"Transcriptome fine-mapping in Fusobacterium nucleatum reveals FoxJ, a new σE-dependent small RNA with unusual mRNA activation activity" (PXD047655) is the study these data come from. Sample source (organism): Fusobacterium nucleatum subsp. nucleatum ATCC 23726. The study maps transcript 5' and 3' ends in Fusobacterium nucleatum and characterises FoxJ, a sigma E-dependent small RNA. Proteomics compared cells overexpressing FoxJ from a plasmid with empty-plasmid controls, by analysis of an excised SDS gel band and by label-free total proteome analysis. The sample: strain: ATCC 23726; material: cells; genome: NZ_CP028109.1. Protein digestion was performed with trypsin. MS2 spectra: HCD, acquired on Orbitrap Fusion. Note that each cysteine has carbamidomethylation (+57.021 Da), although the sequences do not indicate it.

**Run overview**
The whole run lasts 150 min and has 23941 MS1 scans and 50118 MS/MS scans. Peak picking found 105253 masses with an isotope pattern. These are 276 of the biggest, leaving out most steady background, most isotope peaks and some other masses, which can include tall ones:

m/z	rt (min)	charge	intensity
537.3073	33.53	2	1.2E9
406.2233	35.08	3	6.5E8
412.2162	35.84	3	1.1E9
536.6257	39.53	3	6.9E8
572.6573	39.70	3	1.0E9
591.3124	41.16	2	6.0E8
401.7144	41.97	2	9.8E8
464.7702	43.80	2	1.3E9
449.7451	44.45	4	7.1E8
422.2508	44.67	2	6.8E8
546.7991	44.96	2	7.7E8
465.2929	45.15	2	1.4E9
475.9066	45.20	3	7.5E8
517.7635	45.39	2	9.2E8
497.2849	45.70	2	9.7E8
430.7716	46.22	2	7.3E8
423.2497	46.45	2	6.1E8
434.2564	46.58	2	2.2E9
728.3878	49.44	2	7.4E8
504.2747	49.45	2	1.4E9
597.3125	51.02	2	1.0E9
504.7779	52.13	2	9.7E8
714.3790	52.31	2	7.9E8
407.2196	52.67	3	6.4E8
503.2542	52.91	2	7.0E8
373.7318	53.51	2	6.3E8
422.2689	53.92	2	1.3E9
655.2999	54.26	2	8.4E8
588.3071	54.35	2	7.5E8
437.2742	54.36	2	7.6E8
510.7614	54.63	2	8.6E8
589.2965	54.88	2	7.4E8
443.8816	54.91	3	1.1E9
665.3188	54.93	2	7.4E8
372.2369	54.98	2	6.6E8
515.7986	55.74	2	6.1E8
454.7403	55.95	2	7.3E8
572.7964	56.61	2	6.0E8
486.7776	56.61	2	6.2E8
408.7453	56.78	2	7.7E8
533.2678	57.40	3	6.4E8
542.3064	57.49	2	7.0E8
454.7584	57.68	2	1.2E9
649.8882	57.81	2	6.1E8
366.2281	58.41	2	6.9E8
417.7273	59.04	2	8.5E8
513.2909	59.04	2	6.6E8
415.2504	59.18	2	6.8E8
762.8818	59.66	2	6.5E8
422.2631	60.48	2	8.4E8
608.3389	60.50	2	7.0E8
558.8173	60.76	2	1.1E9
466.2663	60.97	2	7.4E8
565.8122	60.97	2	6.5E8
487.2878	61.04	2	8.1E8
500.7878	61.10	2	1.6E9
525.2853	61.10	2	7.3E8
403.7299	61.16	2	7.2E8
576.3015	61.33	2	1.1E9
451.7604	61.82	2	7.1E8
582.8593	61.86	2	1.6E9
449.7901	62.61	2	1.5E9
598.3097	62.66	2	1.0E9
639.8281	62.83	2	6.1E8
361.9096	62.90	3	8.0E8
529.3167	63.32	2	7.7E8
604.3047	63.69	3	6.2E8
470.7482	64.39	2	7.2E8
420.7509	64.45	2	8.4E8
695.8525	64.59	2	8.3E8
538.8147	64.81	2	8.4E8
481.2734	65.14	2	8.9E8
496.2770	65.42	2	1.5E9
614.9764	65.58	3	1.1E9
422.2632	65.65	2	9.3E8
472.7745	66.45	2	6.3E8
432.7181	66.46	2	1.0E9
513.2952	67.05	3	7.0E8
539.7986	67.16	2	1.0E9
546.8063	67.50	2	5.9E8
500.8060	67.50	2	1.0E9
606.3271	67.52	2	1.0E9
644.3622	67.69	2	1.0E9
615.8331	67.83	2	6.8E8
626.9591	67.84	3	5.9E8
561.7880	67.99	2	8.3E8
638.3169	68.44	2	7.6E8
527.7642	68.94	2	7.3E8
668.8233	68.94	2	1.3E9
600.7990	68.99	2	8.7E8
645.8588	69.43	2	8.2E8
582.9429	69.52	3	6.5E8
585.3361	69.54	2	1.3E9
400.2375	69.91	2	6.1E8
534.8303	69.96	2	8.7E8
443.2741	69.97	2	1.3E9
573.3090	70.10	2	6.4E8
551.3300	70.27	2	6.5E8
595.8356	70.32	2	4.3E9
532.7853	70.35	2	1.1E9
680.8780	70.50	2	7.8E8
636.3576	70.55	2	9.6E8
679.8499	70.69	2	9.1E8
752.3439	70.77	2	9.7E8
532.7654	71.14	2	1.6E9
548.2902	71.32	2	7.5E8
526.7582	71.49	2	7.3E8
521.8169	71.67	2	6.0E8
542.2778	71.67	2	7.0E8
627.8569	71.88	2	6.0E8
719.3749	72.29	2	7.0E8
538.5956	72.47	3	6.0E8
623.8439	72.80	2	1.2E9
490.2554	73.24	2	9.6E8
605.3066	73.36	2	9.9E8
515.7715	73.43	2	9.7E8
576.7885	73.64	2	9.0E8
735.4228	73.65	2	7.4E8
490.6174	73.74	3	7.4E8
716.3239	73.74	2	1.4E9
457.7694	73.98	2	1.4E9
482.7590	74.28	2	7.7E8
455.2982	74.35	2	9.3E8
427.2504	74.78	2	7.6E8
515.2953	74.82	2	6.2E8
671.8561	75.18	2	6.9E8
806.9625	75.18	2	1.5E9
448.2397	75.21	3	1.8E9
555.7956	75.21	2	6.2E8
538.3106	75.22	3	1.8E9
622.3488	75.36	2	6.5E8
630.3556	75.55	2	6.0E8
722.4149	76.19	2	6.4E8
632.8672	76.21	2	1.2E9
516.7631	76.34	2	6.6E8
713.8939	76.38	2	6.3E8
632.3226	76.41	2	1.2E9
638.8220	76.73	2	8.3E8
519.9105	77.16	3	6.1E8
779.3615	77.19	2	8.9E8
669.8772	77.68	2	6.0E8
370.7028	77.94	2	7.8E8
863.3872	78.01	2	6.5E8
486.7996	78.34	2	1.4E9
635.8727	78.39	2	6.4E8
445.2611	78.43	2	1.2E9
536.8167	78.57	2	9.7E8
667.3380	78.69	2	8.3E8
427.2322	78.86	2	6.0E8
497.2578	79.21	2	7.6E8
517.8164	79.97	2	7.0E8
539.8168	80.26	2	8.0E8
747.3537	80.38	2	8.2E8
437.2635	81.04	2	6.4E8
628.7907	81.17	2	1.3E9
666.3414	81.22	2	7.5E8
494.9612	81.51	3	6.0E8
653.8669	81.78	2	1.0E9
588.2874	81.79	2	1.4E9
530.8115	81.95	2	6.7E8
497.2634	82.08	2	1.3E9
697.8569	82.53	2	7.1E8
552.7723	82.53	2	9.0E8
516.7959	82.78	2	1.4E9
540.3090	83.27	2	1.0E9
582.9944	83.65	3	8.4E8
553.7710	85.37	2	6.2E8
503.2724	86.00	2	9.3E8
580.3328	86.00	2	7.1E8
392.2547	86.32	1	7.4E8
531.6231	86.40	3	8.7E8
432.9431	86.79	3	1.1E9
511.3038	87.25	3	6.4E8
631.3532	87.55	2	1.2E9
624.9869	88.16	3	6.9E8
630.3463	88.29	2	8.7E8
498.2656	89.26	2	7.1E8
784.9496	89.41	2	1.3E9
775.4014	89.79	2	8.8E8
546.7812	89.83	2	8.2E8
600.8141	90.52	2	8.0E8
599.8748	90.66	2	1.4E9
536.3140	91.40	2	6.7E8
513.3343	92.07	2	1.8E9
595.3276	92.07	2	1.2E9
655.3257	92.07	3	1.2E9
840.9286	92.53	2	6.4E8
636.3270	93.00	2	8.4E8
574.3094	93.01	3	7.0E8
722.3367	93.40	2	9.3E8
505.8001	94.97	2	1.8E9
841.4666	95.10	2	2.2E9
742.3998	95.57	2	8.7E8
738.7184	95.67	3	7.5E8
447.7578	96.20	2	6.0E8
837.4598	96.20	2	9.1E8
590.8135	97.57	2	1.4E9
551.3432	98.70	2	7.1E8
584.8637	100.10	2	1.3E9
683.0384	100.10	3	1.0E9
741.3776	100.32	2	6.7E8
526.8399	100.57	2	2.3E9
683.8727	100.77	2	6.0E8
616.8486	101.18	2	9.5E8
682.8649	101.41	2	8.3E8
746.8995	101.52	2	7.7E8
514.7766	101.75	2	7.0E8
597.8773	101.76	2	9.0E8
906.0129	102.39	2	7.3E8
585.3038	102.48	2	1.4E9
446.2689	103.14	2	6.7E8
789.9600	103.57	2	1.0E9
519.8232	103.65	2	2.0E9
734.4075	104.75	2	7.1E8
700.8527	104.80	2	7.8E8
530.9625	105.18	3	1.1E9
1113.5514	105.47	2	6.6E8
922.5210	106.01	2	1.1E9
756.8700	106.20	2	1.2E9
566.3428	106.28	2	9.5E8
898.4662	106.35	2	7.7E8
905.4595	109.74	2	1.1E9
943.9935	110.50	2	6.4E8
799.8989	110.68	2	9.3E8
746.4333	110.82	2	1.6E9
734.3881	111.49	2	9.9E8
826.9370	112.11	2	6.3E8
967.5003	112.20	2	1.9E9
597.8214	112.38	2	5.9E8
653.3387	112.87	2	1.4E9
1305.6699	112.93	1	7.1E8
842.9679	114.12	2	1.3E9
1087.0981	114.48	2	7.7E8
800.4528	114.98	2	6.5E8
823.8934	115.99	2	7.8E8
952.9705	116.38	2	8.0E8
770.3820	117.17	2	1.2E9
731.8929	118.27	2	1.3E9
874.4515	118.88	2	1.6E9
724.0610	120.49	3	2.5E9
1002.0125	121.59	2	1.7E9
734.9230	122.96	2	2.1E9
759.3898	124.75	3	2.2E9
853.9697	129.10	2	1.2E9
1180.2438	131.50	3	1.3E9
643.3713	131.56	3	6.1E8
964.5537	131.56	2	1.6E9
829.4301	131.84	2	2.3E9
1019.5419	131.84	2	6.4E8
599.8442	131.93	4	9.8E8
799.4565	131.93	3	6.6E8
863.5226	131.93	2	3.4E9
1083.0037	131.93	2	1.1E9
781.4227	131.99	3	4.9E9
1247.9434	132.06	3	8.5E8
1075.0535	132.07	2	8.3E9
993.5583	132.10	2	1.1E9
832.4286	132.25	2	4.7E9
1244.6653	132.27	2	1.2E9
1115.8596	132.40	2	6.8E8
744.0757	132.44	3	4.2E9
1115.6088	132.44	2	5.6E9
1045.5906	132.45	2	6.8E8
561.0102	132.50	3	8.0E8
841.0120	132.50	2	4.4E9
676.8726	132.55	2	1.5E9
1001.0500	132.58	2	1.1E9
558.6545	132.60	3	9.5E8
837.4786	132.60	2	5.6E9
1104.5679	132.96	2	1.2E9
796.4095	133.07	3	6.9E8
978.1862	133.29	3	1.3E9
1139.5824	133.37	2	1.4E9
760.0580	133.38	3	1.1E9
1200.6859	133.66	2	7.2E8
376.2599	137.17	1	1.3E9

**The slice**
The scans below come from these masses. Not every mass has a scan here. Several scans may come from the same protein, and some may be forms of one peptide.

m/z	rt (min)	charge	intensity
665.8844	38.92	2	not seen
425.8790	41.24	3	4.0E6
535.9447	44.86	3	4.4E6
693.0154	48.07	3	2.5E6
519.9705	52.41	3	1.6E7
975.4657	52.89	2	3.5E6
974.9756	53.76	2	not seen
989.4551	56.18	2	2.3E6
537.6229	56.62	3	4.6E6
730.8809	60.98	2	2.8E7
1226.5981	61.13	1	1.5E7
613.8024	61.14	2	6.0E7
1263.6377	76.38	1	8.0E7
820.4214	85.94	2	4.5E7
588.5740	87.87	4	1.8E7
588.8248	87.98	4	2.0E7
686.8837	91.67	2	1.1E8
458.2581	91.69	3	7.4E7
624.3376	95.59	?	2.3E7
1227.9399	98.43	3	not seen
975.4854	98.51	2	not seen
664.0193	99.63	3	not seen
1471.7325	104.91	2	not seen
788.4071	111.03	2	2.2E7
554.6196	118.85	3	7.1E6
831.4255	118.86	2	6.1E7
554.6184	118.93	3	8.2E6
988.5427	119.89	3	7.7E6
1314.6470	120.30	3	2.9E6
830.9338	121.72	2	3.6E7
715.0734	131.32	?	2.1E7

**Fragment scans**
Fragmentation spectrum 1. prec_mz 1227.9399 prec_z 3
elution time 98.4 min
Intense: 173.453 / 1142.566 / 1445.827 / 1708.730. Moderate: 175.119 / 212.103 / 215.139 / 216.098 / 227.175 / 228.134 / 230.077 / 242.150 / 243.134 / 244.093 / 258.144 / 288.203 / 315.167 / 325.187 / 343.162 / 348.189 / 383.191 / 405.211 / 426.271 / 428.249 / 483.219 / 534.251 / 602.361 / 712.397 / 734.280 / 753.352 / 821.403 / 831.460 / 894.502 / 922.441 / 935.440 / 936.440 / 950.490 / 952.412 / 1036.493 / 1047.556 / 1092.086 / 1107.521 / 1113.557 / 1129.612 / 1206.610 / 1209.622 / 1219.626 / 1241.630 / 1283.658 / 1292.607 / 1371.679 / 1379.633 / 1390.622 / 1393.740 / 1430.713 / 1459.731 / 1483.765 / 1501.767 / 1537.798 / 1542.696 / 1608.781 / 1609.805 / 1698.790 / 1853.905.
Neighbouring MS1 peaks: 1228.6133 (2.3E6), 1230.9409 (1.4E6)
Sequence: VINTGNITVGDSSN(+0.98)ILSPSIGVYSANATNSTVENSGK
Probability correct: 0.75
Runners-up: VINTGNITVGDSSNILSPSIGVYSANATNSTVENSGK with an M+1 precursor - 0.15
Either deamidation, or the instrument picked a heavier isotope.
Fragment annotation under the best match: 534.251 (y5+), 1853.905 (b19-NH3+), 405.211 (y4+), 1036.493 (y10+), 1542.696 (y15+), 1379.633 (y14+), 1292.607 (y13+), 821.403 (y8+), 1107.521 (y11+), 936.440 (y9+ M+1), 935.440 (y9+), 428.249 (b4+), 712.397 (b7+), 1698.790 (y17+), 894.502 (b9-H2O+)

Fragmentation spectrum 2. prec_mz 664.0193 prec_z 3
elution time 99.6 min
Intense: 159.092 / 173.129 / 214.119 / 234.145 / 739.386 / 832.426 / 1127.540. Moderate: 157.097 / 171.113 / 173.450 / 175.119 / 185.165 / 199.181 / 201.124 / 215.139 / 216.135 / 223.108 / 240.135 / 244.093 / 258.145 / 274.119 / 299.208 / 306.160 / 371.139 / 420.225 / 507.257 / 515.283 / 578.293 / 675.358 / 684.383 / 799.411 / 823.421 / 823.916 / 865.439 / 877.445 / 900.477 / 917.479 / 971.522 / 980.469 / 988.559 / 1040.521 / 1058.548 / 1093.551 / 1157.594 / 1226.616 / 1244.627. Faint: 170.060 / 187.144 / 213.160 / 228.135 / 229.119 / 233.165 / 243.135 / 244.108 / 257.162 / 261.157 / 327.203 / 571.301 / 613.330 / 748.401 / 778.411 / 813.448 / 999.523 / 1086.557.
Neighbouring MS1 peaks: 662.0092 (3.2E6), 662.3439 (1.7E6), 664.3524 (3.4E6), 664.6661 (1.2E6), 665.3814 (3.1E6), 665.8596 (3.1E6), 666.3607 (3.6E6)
Sequence: GVGIWGANK(+14.02)IDSSLASWSK
Probability correct: 0.85
Runners-up: something unlisted - 0.15
Fragment annotation: 159.092 (imm W), 832.426 (y15++), 234.145 (y2+), 214.119 (b3+), 173.129 (int(SL-CO)), 739.386 (y14++), 299.208 (a4+), 157.097 (b2+), 507.257 (y4+), 420.225 (y3+), 201.124 (int(SL)), 980.469 (y9+), 578.293 (y5+), 1093.551 (y10+), 865.439 (y8+), 917.479 (y17++), 823.916 (y15-NH3++), 216.135 (y2-H2O+), 823.421 (y15-H2O++), 171.113 (int(GI)), 675.358 (y12++), 274.119 (int(SW)), 257.162 (int(NK(+14.02))), 244.108 (int(WG)), 229.119 (int(ID)), 327.203 (b4+), 778.411 (y7+)

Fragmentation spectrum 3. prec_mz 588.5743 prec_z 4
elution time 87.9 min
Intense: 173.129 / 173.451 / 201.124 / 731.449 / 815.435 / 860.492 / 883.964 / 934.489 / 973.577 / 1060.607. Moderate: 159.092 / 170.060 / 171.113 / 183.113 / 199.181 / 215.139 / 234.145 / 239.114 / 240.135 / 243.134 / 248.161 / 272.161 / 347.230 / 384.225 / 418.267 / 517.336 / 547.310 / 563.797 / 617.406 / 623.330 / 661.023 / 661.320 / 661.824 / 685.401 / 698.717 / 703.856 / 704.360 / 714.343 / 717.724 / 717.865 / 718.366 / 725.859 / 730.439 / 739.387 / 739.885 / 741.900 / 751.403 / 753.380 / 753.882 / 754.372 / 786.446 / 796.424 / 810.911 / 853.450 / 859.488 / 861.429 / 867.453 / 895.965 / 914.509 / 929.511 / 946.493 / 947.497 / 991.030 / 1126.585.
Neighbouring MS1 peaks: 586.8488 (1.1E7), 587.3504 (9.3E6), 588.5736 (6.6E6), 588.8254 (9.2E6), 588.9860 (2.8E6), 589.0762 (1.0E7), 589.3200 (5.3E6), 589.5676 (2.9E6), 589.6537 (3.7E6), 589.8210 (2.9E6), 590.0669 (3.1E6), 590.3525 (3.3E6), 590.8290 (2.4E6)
Sequence: VTGIITHFLSEREIAHEGITK
Probability correct: 0.99
Fragment annotation: 173.129 (a2+), 934.489 (y16++), 815.435 (y14++), 201.124 (b2+), 883.964 (y15++), 248.161 (y2+), 991.030 (y17++), 741.900 (y13++), 272.161 (int(TGI)), 418.267 (y4+), 623.330 (y16+++), 240.135 (b3-H2O+), 717.724 (y19+++), 547.310 (y5+), 751.403 (y20+++), 183.113 (b2-H2O+), 698.717 (y18+++), 661.023 (y17+++)

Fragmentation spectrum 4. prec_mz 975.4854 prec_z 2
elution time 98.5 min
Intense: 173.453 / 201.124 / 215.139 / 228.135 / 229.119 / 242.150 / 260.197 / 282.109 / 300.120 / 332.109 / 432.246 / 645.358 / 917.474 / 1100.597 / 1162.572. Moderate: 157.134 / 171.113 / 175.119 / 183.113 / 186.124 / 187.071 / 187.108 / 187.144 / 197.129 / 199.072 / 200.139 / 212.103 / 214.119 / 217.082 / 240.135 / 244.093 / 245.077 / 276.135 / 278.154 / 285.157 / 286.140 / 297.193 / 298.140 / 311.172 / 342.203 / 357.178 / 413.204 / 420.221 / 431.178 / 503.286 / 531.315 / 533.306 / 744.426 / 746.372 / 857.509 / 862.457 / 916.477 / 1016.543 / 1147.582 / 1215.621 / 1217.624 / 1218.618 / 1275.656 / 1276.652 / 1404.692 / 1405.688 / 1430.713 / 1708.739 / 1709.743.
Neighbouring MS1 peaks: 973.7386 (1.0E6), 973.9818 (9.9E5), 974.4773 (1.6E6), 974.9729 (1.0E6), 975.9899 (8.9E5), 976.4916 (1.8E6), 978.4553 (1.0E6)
Sequence: AIGMFSQDGGEIVNVGDIK
Probability correct: 0.99
Fragment annotation: 242.150 (b3+), 260.197 (y2+), 645.358 (y6+), 432.246 (y4+), 1100.597 (y11+), 157.134 (a2+), 1215.621 (y12+), 744.426 (y7+), 244.093 (int(GGE)), 531.315 (y5+), 1430.713 (y14+), 357.178 (int(GGEI)), 342.203 (int(EIV)), 857.509 (y8+), 286.140 (int(GDI))

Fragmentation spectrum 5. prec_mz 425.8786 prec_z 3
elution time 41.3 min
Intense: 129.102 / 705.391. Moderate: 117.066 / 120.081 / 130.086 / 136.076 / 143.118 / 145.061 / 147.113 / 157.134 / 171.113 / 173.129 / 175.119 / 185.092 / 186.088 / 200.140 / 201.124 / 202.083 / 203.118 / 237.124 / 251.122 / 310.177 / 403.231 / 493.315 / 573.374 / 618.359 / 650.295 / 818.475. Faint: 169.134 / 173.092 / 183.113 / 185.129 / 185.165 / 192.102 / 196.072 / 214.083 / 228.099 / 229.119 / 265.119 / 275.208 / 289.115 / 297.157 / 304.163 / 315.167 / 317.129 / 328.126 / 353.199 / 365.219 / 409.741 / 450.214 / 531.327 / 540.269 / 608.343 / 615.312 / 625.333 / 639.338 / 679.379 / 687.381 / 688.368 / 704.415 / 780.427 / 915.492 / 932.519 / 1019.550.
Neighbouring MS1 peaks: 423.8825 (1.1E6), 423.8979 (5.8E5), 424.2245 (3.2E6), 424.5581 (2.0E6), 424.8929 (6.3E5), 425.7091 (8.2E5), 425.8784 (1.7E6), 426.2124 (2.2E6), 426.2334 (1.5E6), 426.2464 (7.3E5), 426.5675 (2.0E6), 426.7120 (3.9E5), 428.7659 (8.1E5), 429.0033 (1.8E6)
Sequence: SGSTYTADGK(+14.02)FK
Probability correct: 0.70
Runners-up: something unlisted - 0.30
Fragment annotation: 129.102 (y1-H2O+), 136.076 (imm Y), 120.081 (imm F), 145.061 (b2+), 147.113 (y1+), 130.086 (y1-NH3+), 117.066 (a2+), 493.315 (y4+), 214.083 (b3-H2O+), 608.343 (y5+), 679.379 (y6+), 780.427 (y7+), 315.167 (int(DGK(+14.02)))

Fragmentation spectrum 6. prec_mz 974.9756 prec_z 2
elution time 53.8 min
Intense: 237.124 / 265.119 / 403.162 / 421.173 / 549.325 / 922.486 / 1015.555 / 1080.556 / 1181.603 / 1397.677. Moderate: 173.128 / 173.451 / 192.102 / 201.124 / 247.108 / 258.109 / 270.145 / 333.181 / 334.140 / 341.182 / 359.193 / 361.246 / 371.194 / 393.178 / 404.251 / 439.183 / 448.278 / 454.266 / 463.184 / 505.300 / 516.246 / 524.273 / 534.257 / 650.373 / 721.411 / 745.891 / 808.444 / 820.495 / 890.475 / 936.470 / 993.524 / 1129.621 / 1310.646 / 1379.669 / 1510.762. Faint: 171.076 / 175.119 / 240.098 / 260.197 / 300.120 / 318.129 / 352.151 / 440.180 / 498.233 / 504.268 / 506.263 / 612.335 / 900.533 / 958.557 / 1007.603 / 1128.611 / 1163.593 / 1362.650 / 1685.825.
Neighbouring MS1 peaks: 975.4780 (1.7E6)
Sequence: YTSSISETSANSATTSTIK
Probability correct: 0.99
Fragment annotation: 1397.677 (y14+), 265.119 (b2+), 1181.603 (y12+), 421.173 (b4-H2O+), 1080.556 (y11+), 237.124 (a2+), 922.486 (y9+), 549.325 (y5+), 650.373 (y6+), 808.444 (y8+), 334.140 (b3-H2O+), 448.278 (y4+), 993.524 (y10+), 1310.646 (y13+), 247.108 (b2-H2O+), 1379.669 (y14-H2O+), 721.411 (y7+), 534.257 (b5-H2O+), 173.128 (int(SI-CO)), 201.124 (int(SI)), 1510.762 (y15+), 361.246 (y3+), 439.183 (b4+), 300.120 (int(SET-H2O)), 1163.593 (y12-H2O+), 260.197 (y2+), 352.151 (b3+), 318.129 (int(SET))

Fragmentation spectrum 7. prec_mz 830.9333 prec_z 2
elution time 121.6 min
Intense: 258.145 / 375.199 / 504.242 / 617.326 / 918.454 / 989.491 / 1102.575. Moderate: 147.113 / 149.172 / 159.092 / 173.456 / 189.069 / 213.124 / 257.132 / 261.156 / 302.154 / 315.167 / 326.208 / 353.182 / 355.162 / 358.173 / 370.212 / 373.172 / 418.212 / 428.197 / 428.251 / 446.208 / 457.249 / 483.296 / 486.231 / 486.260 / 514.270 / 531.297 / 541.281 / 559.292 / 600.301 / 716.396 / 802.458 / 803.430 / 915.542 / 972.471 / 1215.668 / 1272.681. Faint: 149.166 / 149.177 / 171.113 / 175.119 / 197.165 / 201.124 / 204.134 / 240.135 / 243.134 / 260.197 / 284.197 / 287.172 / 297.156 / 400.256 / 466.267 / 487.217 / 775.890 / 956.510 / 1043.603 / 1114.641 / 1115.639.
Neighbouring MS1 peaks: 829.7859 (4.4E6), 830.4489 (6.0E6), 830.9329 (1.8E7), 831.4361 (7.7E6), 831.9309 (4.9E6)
Sequence: SGLMGLIADSVLENGGK
Probability correct: 0.99
Fragment annotation: 989.491 (y10+), 258.145 (b3+), 1102.575 (y11+), 375.199 (y4+), 617.326 (y6+), 504.242 (y5+), 918.454 (y9+), 803.430 (y8+), 1272.681 (y13+), 531.297 (a6+), 446.208 (b5+), 302.154 (int(GLM)), 428.197 (b5-H2O+), 541.281 (b6-H2O+), 261.156 (y3+), 1215.668 (y12+), 559.292 (b6+), 418.212 (a5+), 358.173 (y4-NH3+), 600.301 (y6-NH3+), 147.113 (y1+), 189.069 (int(MG)), 972.471 (y10-NH3+), 373.172 (int(ADSV)), 486.231 (y5-H2O+), 716.396 (y7+), 243.134 (int(LE)), 240.135 (b3-H2O+), 171.113 (int(GL)), 487.217 (y5-NH3+), 204.134 (y2+), 284.197 (int(GLI))

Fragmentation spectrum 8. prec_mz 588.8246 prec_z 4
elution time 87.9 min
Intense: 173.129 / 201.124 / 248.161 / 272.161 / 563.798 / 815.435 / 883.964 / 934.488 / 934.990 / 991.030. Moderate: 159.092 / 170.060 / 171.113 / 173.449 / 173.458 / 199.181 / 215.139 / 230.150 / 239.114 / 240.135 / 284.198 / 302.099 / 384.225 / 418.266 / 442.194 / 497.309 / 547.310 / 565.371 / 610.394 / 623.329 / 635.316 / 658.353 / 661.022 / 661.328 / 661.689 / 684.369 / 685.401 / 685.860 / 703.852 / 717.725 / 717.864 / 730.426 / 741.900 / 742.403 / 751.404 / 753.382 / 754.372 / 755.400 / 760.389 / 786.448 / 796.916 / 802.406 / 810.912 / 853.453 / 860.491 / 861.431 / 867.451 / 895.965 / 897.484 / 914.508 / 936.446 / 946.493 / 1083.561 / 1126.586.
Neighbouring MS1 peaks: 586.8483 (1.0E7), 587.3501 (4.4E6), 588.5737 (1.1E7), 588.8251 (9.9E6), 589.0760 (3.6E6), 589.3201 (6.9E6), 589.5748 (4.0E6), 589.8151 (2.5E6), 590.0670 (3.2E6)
Sequence: VTGIITHFLSEREIAHEGITK with an M+1 precursor
Probability correct: 0.99
Fragment annotation: 934.990 (y16++ M+1), 173.129 (a2+), 815.435 (y14++), 934.488 (y16++), 883.964 (y15++), 248.161 (y2+), 201.124 (b2+), 991.030 (y17++), 272.161 (int(TGI)), 742.403 (b13++), 717.725 (y19+++), 741.900 (y13++), 418.266 (y4+), 239.114 (int(TH)), 547.310 (y5+), 623.329 (y16+++), 171.113 (int(GI)), 661.022 (y17+++), 240.135 (b3-H2O+), 230.150 (a3+), 284.198 (int(GII)), 215.139 (int(IT)), 684.369 (y6+), 755.400 (y7+), 751.404 (y20+++)

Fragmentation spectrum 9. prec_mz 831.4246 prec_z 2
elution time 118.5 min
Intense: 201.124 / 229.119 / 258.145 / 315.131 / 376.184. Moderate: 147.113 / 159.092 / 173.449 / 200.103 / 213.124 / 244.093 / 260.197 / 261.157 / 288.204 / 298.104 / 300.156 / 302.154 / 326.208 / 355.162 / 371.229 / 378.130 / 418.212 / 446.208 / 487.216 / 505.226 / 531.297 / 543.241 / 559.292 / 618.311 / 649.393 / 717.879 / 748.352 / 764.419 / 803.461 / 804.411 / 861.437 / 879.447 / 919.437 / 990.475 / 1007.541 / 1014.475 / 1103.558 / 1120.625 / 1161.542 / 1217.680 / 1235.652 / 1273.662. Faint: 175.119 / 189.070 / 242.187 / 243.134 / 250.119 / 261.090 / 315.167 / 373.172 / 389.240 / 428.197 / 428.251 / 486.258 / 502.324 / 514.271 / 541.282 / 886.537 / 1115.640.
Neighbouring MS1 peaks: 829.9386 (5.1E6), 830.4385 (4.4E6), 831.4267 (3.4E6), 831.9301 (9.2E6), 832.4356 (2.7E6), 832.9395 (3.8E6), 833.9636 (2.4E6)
Compared with scan 7, this peptide measures about 0.98 Da heavier. Shared peaks include scan 7's b3+, b5+, b6+, y1+ and y3+. Shifted by that mass: scan 7's y4+ to 376.184, y5+ to 505.226, y6+ to 618.311, y8+ to 804.411, y9+ to 919.437.
Sequence: SGLMGLIADSVLEN(+0.98)GGK
Probability correct: 0.99
Fragment annotation: 376.184 (y4+), 258.145 (b3+), 147.113 (y1+), 618.311 (y6+), 990.475 (y10+), 261.157 (y3+), 505.226 (y5+), 1103.558 (y11+), 300.156 (int(IAD)), 919.437 (y9+), 487.216 (y5-H2O+), 302.154 (int(GLM)), 804.411 (y8+), 446.208 (b5+), 531.297 (a6+), 559.292 (b6+), 418.212 (a5+), 1273.662 (y13+), 541.282 (b6-H2O+), 428.197 (b5-H2O+), 373.172 (int(ADSV))

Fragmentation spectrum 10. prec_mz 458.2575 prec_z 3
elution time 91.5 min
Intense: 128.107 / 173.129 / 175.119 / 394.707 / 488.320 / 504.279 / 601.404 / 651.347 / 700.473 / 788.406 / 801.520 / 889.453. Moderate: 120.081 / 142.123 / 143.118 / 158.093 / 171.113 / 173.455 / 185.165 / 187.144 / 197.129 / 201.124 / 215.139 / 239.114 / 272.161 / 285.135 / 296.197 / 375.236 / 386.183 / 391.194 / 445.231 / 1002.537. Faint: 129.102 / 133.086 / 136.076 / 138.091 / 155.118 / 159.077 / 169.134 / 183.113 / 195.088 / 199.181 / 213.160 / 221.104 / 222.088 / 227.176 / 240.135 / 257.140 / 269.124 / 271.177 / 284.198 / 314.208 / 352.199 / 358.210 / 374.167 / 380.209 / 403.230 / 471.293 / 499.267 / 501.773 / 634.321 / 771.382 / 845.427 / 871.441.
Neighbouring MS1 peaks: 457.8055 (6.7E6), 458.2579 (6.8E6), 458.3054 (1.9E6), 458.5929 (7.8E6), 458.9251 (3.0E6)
Relative to scan 3, this peptide measures about 978.52 Da lighter. Recurring here: that scan's b2+. Moved by the same mass, divided by the ion's charge: scan 3's y15++ to 394.707 (y6++ here), y16++ to 445.231 (y7++ here), y17++ to 501.773 (y8++ here).
Sequence: VTGIITHFLSER
Probability correct: 0.99
Fragment annotation: 651.347 (y5+), 889.453 (y7+), 788.406 (y6+), 173.129 (a2+), 175.119 (y1+), 394.707 (y6++), 504.279 (y4+), 1002.537 (y8+), 143.118 (int(GI-CO)), 239.114 (int(TH)), 201.124 (b2+), 386.183 (int(THF)), 391.194 (y3+), 272.161 (int(TGI)), 445.231 (y7++), 120.081 (imm F), 285.135 (int(HF)), 171.113 (int(GI)), 158.093 (y1-NH3+), 501.773 (y8++), 499.267 (int(ITHF)), 352.199 (int(ITH)), 257.140 (int(HF-CO)), 199.181 (int(II-CO)), 159.077 (int(TG)), 374.167 (y3-NH3+), 183.113 (b2-H2O+), 221.104 (int(TH-H2O)), 634.321 (y5-NH3+), 240.135 (b3-H2O+), 771.382 (y6-NH3+), 284.198 (int(GII)), 227.176 (int(II)), 871.441 (y7-H2O+)
Probable co-eluting peptide: ITVIISLR [z=2] - 215.139 (b2+), 314.208 (b3+), 375.236 (y3+), 488.320 (y4+), 601.404 (y5+), 700.473 (y6+), 801.520 (y7+)

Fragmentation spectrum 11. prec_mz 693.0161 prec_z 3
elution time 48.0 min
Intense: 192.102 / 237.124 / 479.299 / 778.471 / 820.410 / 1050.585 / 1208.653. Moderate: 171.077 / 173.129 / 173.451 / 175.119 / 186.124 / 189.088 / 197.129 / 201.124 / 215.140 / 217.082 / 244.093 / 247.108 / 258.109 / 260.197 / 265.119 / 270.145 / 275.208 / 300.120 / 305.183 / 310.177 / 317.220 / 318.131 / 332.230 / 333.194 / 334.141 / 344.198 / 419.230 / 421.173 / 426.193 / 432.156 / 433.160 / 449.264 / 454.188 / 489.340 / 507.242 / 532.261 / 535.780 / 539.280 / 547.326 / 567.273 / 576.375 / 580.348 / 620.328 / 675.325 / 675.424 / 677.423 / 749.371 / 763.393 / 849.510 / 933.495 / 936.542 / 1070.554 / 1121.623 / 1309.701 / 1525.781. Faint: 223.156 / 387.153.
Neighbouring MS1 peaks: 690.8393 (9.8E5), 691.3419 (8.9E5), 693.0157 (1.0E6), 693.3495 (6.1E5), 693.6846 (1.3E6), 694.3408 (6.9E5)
Compared with scan 6, the neutral mass is about 128.09 Da heavier. Recurring here: scan 6's b2+. Shifted by that mass: scan 6's y3+ to 489.340 (y4+ here), y4+ to 576.375 (y5+ here), y5+ to 677.423 (y6+ here), y6+ to 778.471 (y7+ here), y7+ to 849.510 (y8+ here).
Sequence: YTSSISETSANSATTSTIKK
Probability correct: 0.99
Fragment annotation: 237.124 (a2+), 778.471 (y7+), 1050.585 (y10+), 1208.653 (y12+), 265.119 (b2+), 275.208 (y2+), 936.542 (y9+), 849.510 (y8+), 1309.701 (y13+), 1121.623 (y11+), 247.108 (b2-H2O+), 334.141 (b3-H2O+), 677.423 (y6+), 763.393 (y15++), 318.131 (int(SET)), 576.375 (y5+), 300.120 (int(SET-H2O)), 1525.781 (y15+), 489.340 (y4+), 421.173 (b4-H2O+)
Probable co-eluting peptide: MGQHIAELSDGTK [z=2] - 305.183 (y3+), 454.188 (b4+), 507.242 (y5+), 567.273 (b5+), 620.328 (y6+), 749.371 (y7+), 820.410 (y8+), 933.495 (y9+), 1070.554 (y10+)

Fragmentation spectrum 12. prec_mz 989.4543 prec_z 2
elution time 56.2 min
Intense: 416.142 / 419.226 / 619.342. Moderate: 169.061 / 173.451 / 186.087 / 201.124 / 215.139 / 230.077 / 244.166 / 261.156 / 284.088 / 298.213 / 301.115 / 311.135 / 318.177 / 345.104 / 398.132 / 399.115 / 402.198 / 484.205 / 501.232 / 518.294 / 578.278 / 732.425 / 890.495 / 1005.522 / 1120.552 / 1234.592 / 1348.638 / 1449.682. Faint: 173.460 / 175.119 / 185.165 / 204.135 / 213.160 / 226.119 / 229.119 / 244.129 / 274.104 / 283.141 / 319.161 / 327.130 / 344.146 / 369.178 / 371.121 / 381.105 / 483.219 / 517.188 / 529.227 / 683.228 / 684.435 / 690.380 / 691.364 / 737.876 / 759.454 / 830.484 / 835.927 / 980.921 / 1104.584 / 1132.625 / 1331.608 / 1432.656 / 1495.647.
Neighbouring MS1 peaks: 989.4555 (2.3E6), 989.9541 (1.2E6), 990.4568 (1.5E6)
Sequence: ANDDITNNDDGTITVTGNK
Probability correct: 0.99
Fragment annotation: 419.226 (y4+), 619.342 (y6+), 416.142 (b4+), 890.495 (y9+), 186.087 (b2+), 318.177 (y3+), 518.294 (y5+), 345.104 (int(NDD)), 399.115 (b4-NH3+), 1449.682 (y14+), 301.115 (b3+), 1005.522 (y10+), 732.425 (y7+), 1234.592 (y12+), 230.077 (int(ND)), 501.232 (a5+), 1120.552 (y11+), 1348.638 (y13+), 215.139 (int(IT)), 261.156 (y2+), 201.124 (int(TV)), 169.061 (b2-NH3+), 284.088 (b3-NH3+), 402.198 (y4-NH3+), 398.132 (b4-H2O+), 1331.608 (y13-NH3+), 229.119 (int(DI)), 1432.656 (y14-NH3+), 244.129 (y2-NH3+), 274.104 (int(DGT)), 529.227 (b5+), 344.146 (int(DDI))

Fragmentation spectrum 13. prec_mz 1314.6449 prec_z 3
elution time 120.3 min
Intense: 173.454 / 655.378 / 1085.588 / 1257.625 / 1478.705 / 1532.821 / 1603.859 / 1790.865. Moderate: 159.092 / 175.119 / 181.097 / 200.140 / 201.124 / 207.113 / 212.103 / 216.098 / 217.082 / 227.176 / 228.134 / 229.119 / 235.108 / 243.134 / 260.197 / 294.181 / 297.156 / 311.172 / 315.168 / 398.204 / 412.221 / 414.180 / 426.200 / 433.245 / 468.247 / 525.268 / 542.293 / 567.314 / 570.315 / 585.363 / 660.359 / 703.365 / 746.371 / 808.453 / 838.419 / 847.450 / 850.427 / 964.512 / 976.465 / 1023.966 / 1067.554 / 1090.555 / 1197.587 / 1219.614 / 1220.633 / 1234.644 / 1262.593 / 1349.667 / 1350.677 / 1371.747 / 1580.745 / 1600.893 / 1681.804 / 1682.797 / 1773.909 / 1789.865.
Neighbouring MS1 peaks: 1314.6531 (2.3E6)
Sequence: SINTSGNTSIGDSELGSPTIIYAWQN(+0.98)GGGVGNFDSALLK
Probability correct: 0.55
Runners-up: something unlisted - 0.45
Fragment annotation: 159.092 (imm W), 1350.677 (y14+ M+1), 201.124 (b2+), 260.197 (y2+), 964.512 (y9+), 1349.667 (y14+), 1234.644 (y13+), 297.156 (b3-H2O+), 315.168 (b3+), 398.204 (b4-H2O+)

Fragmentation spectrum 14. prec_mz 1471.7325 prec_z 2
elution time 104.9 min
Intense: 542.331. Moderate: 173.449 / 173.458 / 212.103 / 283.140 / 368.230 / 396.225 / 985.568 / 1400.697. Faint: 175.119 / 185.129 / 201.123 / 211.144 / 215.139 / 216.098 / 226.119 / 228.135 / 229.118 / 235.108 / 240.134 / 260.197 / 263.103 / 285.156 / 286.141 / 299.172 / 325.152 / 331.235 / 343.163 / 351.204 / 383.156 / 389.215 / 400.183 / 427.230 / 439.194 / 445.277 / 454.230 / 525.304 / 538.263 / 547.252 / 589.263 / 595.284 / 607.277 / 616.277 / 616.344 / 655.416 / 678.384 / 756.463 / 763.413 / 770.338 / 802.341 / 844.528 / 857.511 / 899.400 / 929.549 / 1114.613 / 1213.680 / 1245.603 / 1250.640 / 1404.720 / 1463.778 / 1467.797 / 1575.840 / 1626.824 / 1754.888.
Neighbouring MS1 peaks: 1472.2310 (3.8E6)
Sequence: GNIDFSQGVGNVGAYSYVEGATTIPNAIK
Probability correct: 0.99
Fragment annotation: 542.331 (y5+), 283.140 (int(PNA)), 396.225 (int(IPNA)), 212.103 (int(PN)), 985.568 (y10+), 857.511 (y8+), 655.416 (y6+), 1114.613 (y11+), 547.252 (b5+), 235.108 (int(FS)), 331.235 (y3+), 228.135 (int(NI)), 285.156 (b3+), 1754.888 (y17+), 1463.778 (y14+), 1213.680 (y12+), 445.277 (y4+), 756.463 (y7+), 525.304 (y5-NH3+), 260.197 (y2+), 616.277 (b6-H2O+), 229.118 (int(ID)), 211.144 (int(IP)), 216.098 (int(SQ)), 400.183 (b4+), 263.103 (int(DF)), 343.163 (int(NID)), 299.172 (int(NAI)), 383.156 (b4-NH3+), 201.123 (int(ID-CO)), 215.139 (int(TI)), 802.341 (b8-NH3+), 286.141 (int(VEG)), 185.129 (int(AI))

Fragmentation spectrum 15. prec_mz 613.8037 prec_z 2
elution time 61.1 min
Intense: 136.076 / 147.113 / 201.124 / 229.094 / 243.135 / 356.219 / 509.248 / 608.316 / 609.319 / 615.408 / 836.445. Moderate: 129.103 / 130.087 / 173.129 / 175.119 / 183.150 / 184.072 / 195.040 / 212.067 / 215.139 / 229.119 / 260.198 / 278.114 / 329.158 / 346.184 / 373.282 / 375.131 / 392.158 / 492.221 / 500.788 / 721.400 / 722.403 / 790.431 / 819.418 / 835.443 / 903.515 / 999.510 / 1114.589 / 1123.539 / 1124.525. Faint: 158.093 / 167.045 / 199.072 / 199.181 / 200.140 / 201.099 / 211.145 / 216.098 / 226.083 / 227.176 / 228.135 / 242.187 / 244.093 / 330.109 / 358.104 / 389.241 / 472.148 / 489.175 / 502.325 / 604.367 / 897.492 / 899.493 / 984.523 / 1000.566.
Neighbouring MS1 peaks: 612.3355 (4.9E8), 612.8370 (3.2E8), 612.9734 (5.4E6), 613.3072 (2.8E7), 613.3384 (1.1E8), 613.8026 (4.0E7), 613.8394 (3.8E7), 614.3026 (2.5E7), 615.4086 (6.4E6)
Sequence: NNYNLVYGGGR
Probability correct: 0.90
Fragment annotation: 509.248 (y5+), 229.094 (b2+), 136.076 (imm Y), 608.316 (y6+), 212.067 (b2-NH3+), 346.184 (y4+), 835.443 (y8+), 721.400 (y7+), 278.114 (int(YGG)), 392.158 (b3+), 375.131 (b3-NH3+), 492.221 (y5-NH3+), 329.158 (y4-NH3+), 175.119 (y1+), 158.093 (y1-NH3+), 489.175 (b4-NH3+), 201.099 (a2+)

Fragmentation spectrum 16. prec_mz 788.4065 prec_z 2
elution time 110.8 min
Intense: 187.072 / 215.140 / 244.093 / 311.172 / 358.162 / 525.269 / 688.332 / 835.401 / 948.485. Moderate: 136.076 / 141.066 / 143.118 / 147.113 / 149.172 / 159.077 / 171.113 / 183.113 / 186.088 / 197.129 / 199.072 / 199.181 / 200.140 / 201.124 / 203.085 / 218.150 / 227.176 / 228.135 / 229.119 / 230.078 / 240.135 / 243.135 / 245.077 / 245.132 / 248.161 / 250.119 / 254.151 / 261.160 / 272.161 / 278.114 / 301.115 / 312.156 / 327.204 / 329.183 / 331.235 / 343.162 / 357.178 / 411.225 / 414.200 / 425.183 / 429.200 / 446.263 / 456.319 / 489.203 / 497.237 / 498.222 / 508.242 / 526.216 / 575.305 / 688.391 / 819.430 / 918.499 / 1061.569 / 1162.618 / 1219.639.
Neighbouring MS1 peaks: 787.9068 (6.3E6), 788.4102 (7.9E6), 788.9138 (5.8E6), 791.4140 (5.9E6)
Sequence: ADGLGTLLFYNYTK
Probability correct: 0.50
Runners-up: ADGIGTLLFYNYTK - 0.50
Mass alone cannot separate the I and L versions.
Fragment annotation under the best match: 244.093 (b3+), 215.140 (int(TL)), 835.401 (y6+), 948.485 (y7+), 688.332 (y5+), 187.072 (b2+), 525.269 (y4+), 147.113 (y1+), 136.076 (imm Y), 411.225 (y3+), 1219.639 (y10+), 329.183 (a4+), 254.151 (int(LGT-H2O)), 278.114 (int(YN)), 248.161 (y2+), 143.118 (int(GL-CO)), 1061.569 (y8+), 425.183 (int(FYN)), 159.077 (a2+), 414.200 (b5+), 228.135 (int(GLG)), 343.162 (int(DGLG)), 171.113 (int(GL)), 272.161 (int(LGT)), 197.129 (int(TL-H2O)), 227.176 (int(LL)), 497.237 (b6-H2O+), 199.181 (int(LL-CO)), 250.119 (int(YN-CO)), 508.242 (y4-NH3+), 261.160 (int(LF)), 1162.618 (y9+), 357.178 (b4+)

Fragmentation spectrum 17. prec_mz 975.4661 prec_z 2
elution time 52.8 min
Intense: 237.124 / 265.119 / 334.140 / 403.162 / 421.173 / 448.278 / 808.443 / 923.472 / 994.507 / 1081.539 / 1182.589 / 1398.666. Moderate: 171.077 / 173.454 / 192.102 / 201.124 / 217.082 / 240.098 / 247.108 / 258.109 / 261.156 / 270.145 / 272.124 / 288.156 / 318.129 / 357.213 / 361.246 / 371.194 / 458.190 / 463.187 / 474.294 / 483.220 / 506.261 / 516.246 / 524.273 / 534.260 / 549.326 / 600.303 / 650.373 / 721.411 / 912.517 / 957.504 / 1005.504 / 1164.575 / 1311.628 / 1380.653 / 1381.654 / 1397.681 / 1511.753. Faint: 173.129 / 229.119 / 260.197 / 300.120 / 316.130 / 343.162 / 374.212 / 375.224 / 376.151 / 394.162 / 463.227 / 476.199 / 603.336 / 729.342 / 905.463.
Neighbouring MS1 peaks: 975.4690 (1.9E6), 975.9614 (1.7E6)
Against scan 6, this peptide measures about 0.98 Da heavier. The peaks in common include scan 6's b2+, y2+, y3+, y4+, y5+, y6+, y7+ and y8+. Shifted by that mass: that scan's y9+ to 923.472, y10+ to 994.507, y11+ to 1081.539, y12+ to 1182.589, y13+ to 1311.628.
Sequence: YTSSISETSAN(+0.98)SATTSTIK
Probability correct: 0.99
Fragment annotation: 923.472 (y9+), 1398.666 (y14+), 808.443 (y8+), 1182.589 (y12+), 421.173 (b4-H2O+), 265.119 (b2+), 1081.539 (y11+), 994.507 (y10+), 237.124 (a2+), 448.278 (y4+), 334.140 (b3-H2O+), 549.326 (y5+), 247.108 (b2-H2O+), 270.145 (int(SSI-H2O)), 721.411 (y7+), 1311.628 (y13+), 650.373 (y6+), 201.124 (int(SI)), 1511.753 (y15+), 1164.575 (y12-H2O+), 1381.654 (y14-H2O+ M+1), 288.156 (int(SSI)), 217.082 (int(SE)), 1380.653 (y14-H2O+), 534.260 (b5-H2O+), 361.246 (y3+), 318.129 (int(SET)), 905.463 (y9-H2O+), 260.197 (y2+), 173.129 (int(SI-CO)), 300.120 (int(SET-H2O))

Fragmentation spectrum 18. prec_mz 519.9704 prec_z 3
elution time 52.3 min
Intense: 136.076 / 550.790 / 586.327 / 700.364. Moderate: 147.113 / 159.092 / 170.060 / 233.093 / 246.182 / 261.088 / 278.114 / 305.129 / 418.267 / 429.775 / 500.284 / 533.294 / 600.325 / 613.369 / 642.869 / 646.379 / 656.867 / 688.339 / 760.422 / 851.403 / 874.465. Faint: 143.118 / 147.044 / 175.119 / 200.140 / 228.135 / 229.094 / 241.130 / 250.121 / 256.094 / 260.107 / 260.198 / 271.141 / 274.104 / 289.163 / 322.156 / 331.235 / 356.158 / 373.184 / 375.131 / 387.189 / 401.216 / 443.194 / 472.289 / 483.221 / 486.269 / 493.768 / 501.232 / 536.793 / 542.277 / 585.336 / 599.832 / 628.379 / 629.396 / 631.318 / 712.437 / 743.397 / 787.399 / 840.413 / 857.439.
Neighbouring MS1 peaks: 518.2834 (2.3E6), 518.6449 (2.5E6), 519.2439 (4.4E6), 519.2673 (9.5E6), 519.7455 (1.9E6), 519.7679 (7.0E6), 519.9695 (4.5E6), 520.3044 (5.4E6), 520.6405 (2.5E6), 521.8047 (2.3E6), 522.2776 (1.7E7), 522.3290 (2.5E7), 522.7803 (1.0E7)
Sequence: TRDIVDSK(+14.02)GNVLVK
Probability correct: 0.90
Fragment annotation: 550.790 (b10++), 700.364 (b6+), 147.113 (y1+), 600.325 (b11++), 429.775 (y8++), 656.867 (b12++), 246.182 (y2+), 373.184 (b3+), 401.216 (int(SK(+14.02)GN)), 629.396 (y6+), 542.277 (b10-NH3++), 585.336 (b5+), 493.768 (b9++), 486.269 (b4+), 241.130 (b2-NH3+), 787.399 (b7+), 271.141 (int(GNV)), 356.158 (b3-NH3+)

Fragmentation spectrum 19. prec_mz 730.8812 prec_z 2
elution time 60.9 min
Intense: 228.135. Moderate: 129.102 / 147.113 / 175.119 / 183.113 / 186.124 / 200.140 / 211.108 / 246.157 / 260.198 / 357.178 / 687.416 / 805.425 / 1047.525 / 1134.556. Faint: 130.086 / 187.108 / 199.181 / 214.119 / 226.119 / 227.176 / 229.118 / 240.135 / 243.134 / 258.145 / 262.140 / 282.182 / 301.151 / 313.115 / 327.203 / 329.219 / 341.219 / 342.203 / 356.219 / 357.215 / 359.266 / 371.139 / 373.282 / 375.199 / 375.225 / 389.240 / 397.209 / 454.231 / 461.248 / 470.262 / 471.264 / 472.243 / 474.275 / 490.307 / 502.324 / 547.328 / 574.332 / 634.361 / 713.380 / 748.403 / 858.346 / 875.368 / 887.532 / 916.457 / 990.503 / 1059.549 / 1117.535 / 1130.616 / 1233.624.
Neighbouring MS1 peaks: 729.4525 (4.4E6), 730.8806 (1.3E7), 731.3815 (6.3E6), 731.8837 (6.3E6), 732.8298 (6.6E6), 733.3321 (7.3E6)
Sequence: INVSGGQGNSGMVLK
Probability correct: 0.99
Fragment annotation: 228.135 (b2+), 1134.556 (y12+), 1047.525 (y11+), 260.198 (y2+), 805.425 (y8+), 200.140 (a2+), 147.113 (y1+), 211.108 (b2-NH3+), 186.124 (int(NV-CO)), 129.102 (y1-H2O+), 634.361 (y6+), 547.328 (y5+), 327.203 (b3+), 990.503 (y10+), 1233.624 (y13+), 214.119 (int(NV)), 359.266 (y3+), 130.086 (y1-NH3+), 454.231 (b5-NH3+), 748.403 (y7+), 490.307 (y4+), 1117.535 (y12-NH3+), 187.108 (int(VS)), 916.457 (y9-NH3+), 301.151 (int(NVS)), 397.209 (b4-NH3+)

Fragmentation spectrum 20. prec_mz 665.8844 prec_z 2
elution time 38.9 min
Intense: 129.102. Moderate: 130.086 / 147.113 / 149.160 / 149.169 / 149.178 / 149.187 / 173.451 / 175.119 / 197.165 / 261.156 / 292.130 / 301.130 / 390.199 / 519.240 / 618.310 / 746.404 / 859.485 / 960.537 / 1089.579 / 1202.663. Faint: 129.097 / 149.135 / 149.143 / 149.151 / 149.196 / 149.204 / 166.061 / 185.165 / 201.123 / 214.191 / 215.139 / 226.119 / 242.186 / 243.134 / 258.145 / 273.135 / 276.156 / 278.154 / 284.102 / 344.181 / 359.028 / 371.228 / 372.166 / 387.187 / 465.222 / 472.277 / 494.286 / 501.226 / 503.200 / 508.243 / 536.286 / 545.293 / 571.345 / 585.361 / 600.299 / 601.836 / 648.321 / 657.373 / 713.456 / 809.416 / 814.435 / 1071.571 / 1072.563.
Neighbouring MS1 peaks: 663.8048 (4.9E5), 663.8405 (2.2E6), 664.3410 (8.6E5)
Sequence: ELKTKLDEINK
Probability correct: 0.80
Runners-up: ELKTLKDEINK - 0.05; something unlisted - 0.15
The order of two neighbouring residues is in doubt.
Fragment annotation under the best match: 129.102 (y1-H2O+), 147.113 (y1+), 618.310 (y5+), 960.537 (y8+), 261.156 (y2+), 859.485 (y7+), 130.086 (y1-NH3+), 657.373 (precursor-NH3++), 371.228 (b3+), 472.277 (b4+), 215.139 (a2+), 243.134 (b2+), 713.456 (b6+), 600.299 (y5-H2O+)

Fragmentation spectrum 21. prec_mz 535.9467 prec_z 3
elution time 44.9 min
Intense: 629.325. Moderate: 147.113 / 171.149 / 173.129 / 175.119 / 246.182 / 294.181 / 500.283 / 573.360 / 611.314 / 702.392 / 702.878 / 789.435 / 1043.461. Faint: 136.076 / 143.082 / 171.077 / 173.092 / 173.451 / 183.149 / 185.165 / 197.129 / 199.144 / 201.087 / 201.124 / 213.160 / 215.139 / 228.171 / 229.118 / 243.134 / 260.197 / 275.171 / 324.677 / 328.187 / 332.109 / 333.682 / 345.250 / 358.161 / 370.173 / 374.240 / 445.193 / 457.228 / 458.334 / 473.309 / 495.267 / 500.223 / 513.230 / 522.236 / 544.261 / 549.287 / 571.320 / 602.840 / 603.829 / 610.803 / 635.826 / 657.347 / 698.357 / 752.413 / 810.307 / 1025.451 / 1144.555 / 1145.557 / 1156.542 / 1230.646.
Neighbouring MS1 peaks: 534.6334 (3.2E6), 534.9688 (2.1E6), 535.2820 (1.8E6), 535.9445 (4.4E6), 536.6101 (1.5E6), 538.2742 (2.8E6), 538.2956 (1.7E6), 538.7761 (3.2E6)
Sequence: not identified

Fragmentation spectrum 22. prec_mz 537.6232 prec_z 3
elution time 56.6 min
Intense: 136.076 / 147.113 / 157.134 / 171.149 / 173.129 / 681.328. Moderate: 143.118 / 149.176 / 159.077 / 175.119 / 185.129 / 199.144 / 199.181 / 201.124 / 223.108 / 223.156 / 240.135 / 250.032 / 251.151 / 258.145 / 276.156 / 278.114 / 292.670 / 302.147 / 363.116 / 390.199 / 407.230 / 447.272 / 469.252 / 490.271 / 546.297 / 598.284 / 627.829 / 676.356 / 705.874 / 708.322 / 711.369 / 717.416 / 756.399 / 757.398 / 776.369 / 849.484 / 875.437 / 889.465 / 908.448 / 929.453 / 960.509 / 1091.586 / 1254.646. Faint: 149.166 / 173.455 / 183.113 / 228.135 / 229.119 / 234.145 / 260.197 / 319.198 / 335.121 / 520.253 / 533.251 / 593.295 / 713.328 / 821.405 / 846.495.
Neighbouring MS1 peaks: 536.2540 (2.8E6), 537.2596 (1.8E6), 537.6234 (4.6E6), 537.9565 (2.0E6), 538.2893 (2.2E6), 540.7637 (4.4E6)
Sequence: VTGVYNQGK(+14.02)FINEK
Probability correct: 0.85
Runners-up: something unlisted - 0.15
Fragment annotation: 136.076 (imm Y), 173.129 (a2+), 147.113 (y1+), 201.124 (b2+), 627.829 (y10++), 258.145 (b3+), 849.484 (y7+), 705.874 (y12++), 960.509 (y8-NH3+), 240.135 (b3-H2O+), 1091.586 (y9+), 390.199 (y3+), 756.399 (y13++), 1254.646 (y10+), 276.156 (y2+), 546.297 (y9++), 183.113 (b2-H2O+)

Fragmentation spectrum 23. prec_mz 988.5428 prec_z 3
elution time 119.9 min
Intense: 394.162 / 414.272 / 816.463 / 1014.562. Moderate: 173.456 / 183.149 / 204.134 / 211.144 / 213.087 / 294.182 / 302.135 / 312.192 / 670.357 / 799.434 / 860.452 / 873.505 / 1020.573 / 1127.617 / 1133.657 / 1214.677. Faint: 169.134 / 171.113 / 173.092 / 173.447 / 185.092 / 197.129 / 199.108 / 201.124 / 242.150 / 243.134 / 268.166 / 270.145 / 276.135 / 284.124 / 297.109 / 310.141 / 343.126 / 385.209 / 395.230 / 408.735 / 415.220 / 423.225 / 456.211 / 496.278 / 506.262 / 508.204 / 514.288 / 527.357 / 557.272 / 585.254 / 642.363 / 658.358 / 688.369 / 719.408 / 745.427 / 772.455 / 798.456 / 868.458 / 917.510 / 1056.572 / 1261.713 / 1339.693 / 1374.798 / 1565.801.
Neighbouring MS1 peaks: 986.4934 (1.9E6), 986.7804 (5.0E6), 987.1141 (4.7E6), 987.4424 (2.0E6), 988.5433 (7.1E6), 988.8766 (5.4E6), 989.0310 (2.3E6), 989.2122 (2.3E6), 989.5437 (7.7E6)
Sequence: IDIQKFDPVAPDPITVSLPTPPTFNIK
Probability correct: 0.90
Fragment annotation: 816.463 (y7+), 1014.562 (y9+), 294.182 (int(PIT-H2O)), 1127.617 (b10+), 860.452 (b7+), 670.357 (b12++), 799.434 (y7-NH3+), 312.192 (int(PIT)), 1214.677 (y11+), 408.735 (y7++), 1056.572 (b9+), 557.272 (int(PPTFN)), 1339.693 (b12+), 310.141 (int(PDP)), 423.225 (int(PDPI)), 719.408 (y6+), 268.166 (int(PVA)), 201.124 (a2+), 745.427 (b6+), 284.124 (int(APD)), 917.510 (y8+), 798.456 (y7-H2O+)

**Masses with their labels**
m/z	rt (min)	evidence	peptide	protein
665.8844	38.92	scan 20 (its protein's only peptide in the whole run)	ELKTKLDEINK (uncertain)	Autotransporter beta-domain protein (D5RE96), if the peptide is right (rests on one peptide)
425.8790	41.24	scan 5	SGSTYTADGK(+14.02)FK (uncertain)	Autotransporter domain-containing protein (A0ABN5J2N5), if the peptide is right
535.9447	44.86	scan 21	unknown	-
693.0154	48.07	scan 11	YTSSISETSANSATTSTIKK	Autotransporter domain-containing protein (A0ABN5J2N5)
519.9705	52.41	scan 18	TRDIVDSK(+14.02)GNVLVK	Autotransporter domain-containing protein (A0ABN5J2N5)
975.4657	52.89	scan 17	YTSSISETSAN(+0.98)SATTSTIK	Autotransporter domain-containing protein (A0ABN5J2N5)
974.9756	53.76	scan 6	YTSSISETSANSATTSTIK	Autotransporter domain-containing protein (A0ABN5J2N5)
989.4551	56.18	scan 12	ANDDITNNDDGTITVTGNK	Autotransporter domain-containing protein (A0ABN5J2N5)
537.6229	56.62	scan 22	VTGVYNQGK(+14.02)FINEK	Autotransporter domain-containing protein (A0ABN5J2N5)
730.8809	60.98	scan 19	INVSGGQGNSGMVLK	Autotransporter domain-containing protein (A0ABN5J2N5)
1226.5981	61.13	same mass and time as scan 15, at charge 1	NNYNLVYGGGR	Cytokinin riboside 5'-monophosphate phosphoribohydrolase (D5RFT6)
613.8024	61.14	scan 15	NNYNLVYGGGR	Cytokinin riboside 5'-monophosphate phosphoribohydrolase (D5RFT6)
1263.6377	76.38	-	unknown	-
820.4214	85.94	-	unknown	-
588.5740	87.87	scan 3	VTGIITHFLSEREIAHEGITK	Cytokinin riboside 5'-monophosphate phosphoribohydrolase (D5RFT6)
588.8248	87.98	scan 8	VTGIITHFLSEREIAHEGITK with an M+1 precursor	Cytokinin riboside 5'-monophosphate phosphoribohydrolase (D5RFT6)
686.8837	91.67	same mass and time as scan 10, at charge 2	VTGIITHFLSER	Cytokinin riboside 5'-monophosphate phosphoribohydrolase (D5RFT6)
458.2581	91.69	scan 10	VTGIITHFLSER	Cytokinin riboside 5'-monophosphate phosphoribohydrolase (D5RFT6)
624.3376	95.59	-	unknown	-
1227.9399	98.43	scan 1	VINTGNITVGDSSN(+0.98)ILSPSIGVYSANATNSTVENSGK (uncertain)	a variant or close relative of Autotransporter domain-containing protein (A0ABN5J2N5)
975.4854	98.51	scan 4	AIGMFSQDGGEIVNVGDIK	Autotransporter domain-containing protein (A0ABN5J2N5)
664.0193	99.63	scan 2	GVGIWGANK(+14.02)IDSSLASWSK	Autotransporter domain-containing protein (A0ABN5J2N5)
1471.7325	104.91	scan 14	GNIDFSQGVGNVGAYSYVEGATTIPNAIK	a variant or close relative of Autotransporter domain-containing protein (A0ABN5J2N5)
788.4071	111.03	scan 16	ADGLGTLLFYNYTK (I or L uncertain)	Autotransporter domain-containing protein (A0ABN5J2N5)
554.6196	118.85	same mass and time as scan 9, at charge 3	SGLMGLIADSVLEN(+0.98)GGK	Cytokinin riboside 5'-monophosphate phosphoribohydrolase (D5RFT6)
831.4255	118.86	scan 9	SGLMGLIADSVLEN(+0.98)GGK	Cytokinin riboside 5'-monophosphate phosphoribohydrolase (D5RFT6)
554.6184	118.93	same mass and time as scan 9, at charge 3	SGLMGLIADSVLEN(+0.98)GGK	Cytokinin riboside 5'-monophosphate phosphoribohydrolase (D5RFT6)
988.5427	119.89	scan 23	IDIQKFDPVAPDPITVSLPTPPTFNIK	Autotransporter domain-containing protein (A0ABN5J2N5)
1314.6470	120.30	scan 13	SINTSGNTSIGDSELGSPTIIYAWQN(+0.98)GGGVGNFDSALLK (uncertain)	Autotransporter domain-containing protein (A0ABN5J2N5), if the peptide is right
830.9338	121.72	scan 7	SGLMGLIADSVLENGGK	Cytokinin riboside 5'-monophosphate phosphoribohydrolase (D5RFT6)
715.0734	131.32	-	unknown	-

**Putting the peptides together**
- Scans 1, 2, 4, 6, 11, 12, 14, 16, 17, 18, 19, 22 and 23: 12 peptides of Autotransporter domain-containing protein (C7Y58_02630, A0ABN5J2N5) or of its close relatives. Scans 5 and 13 may belong here too.
- Scans 3, 7, 8, 9, 10 and 15: 4 peptides of Cytokinin riboside 5'-monophosphate phosphoribohydrolase (HMPREF0397_2071, D5RFT6). These scans cover residues 34-82 of its 192 residues.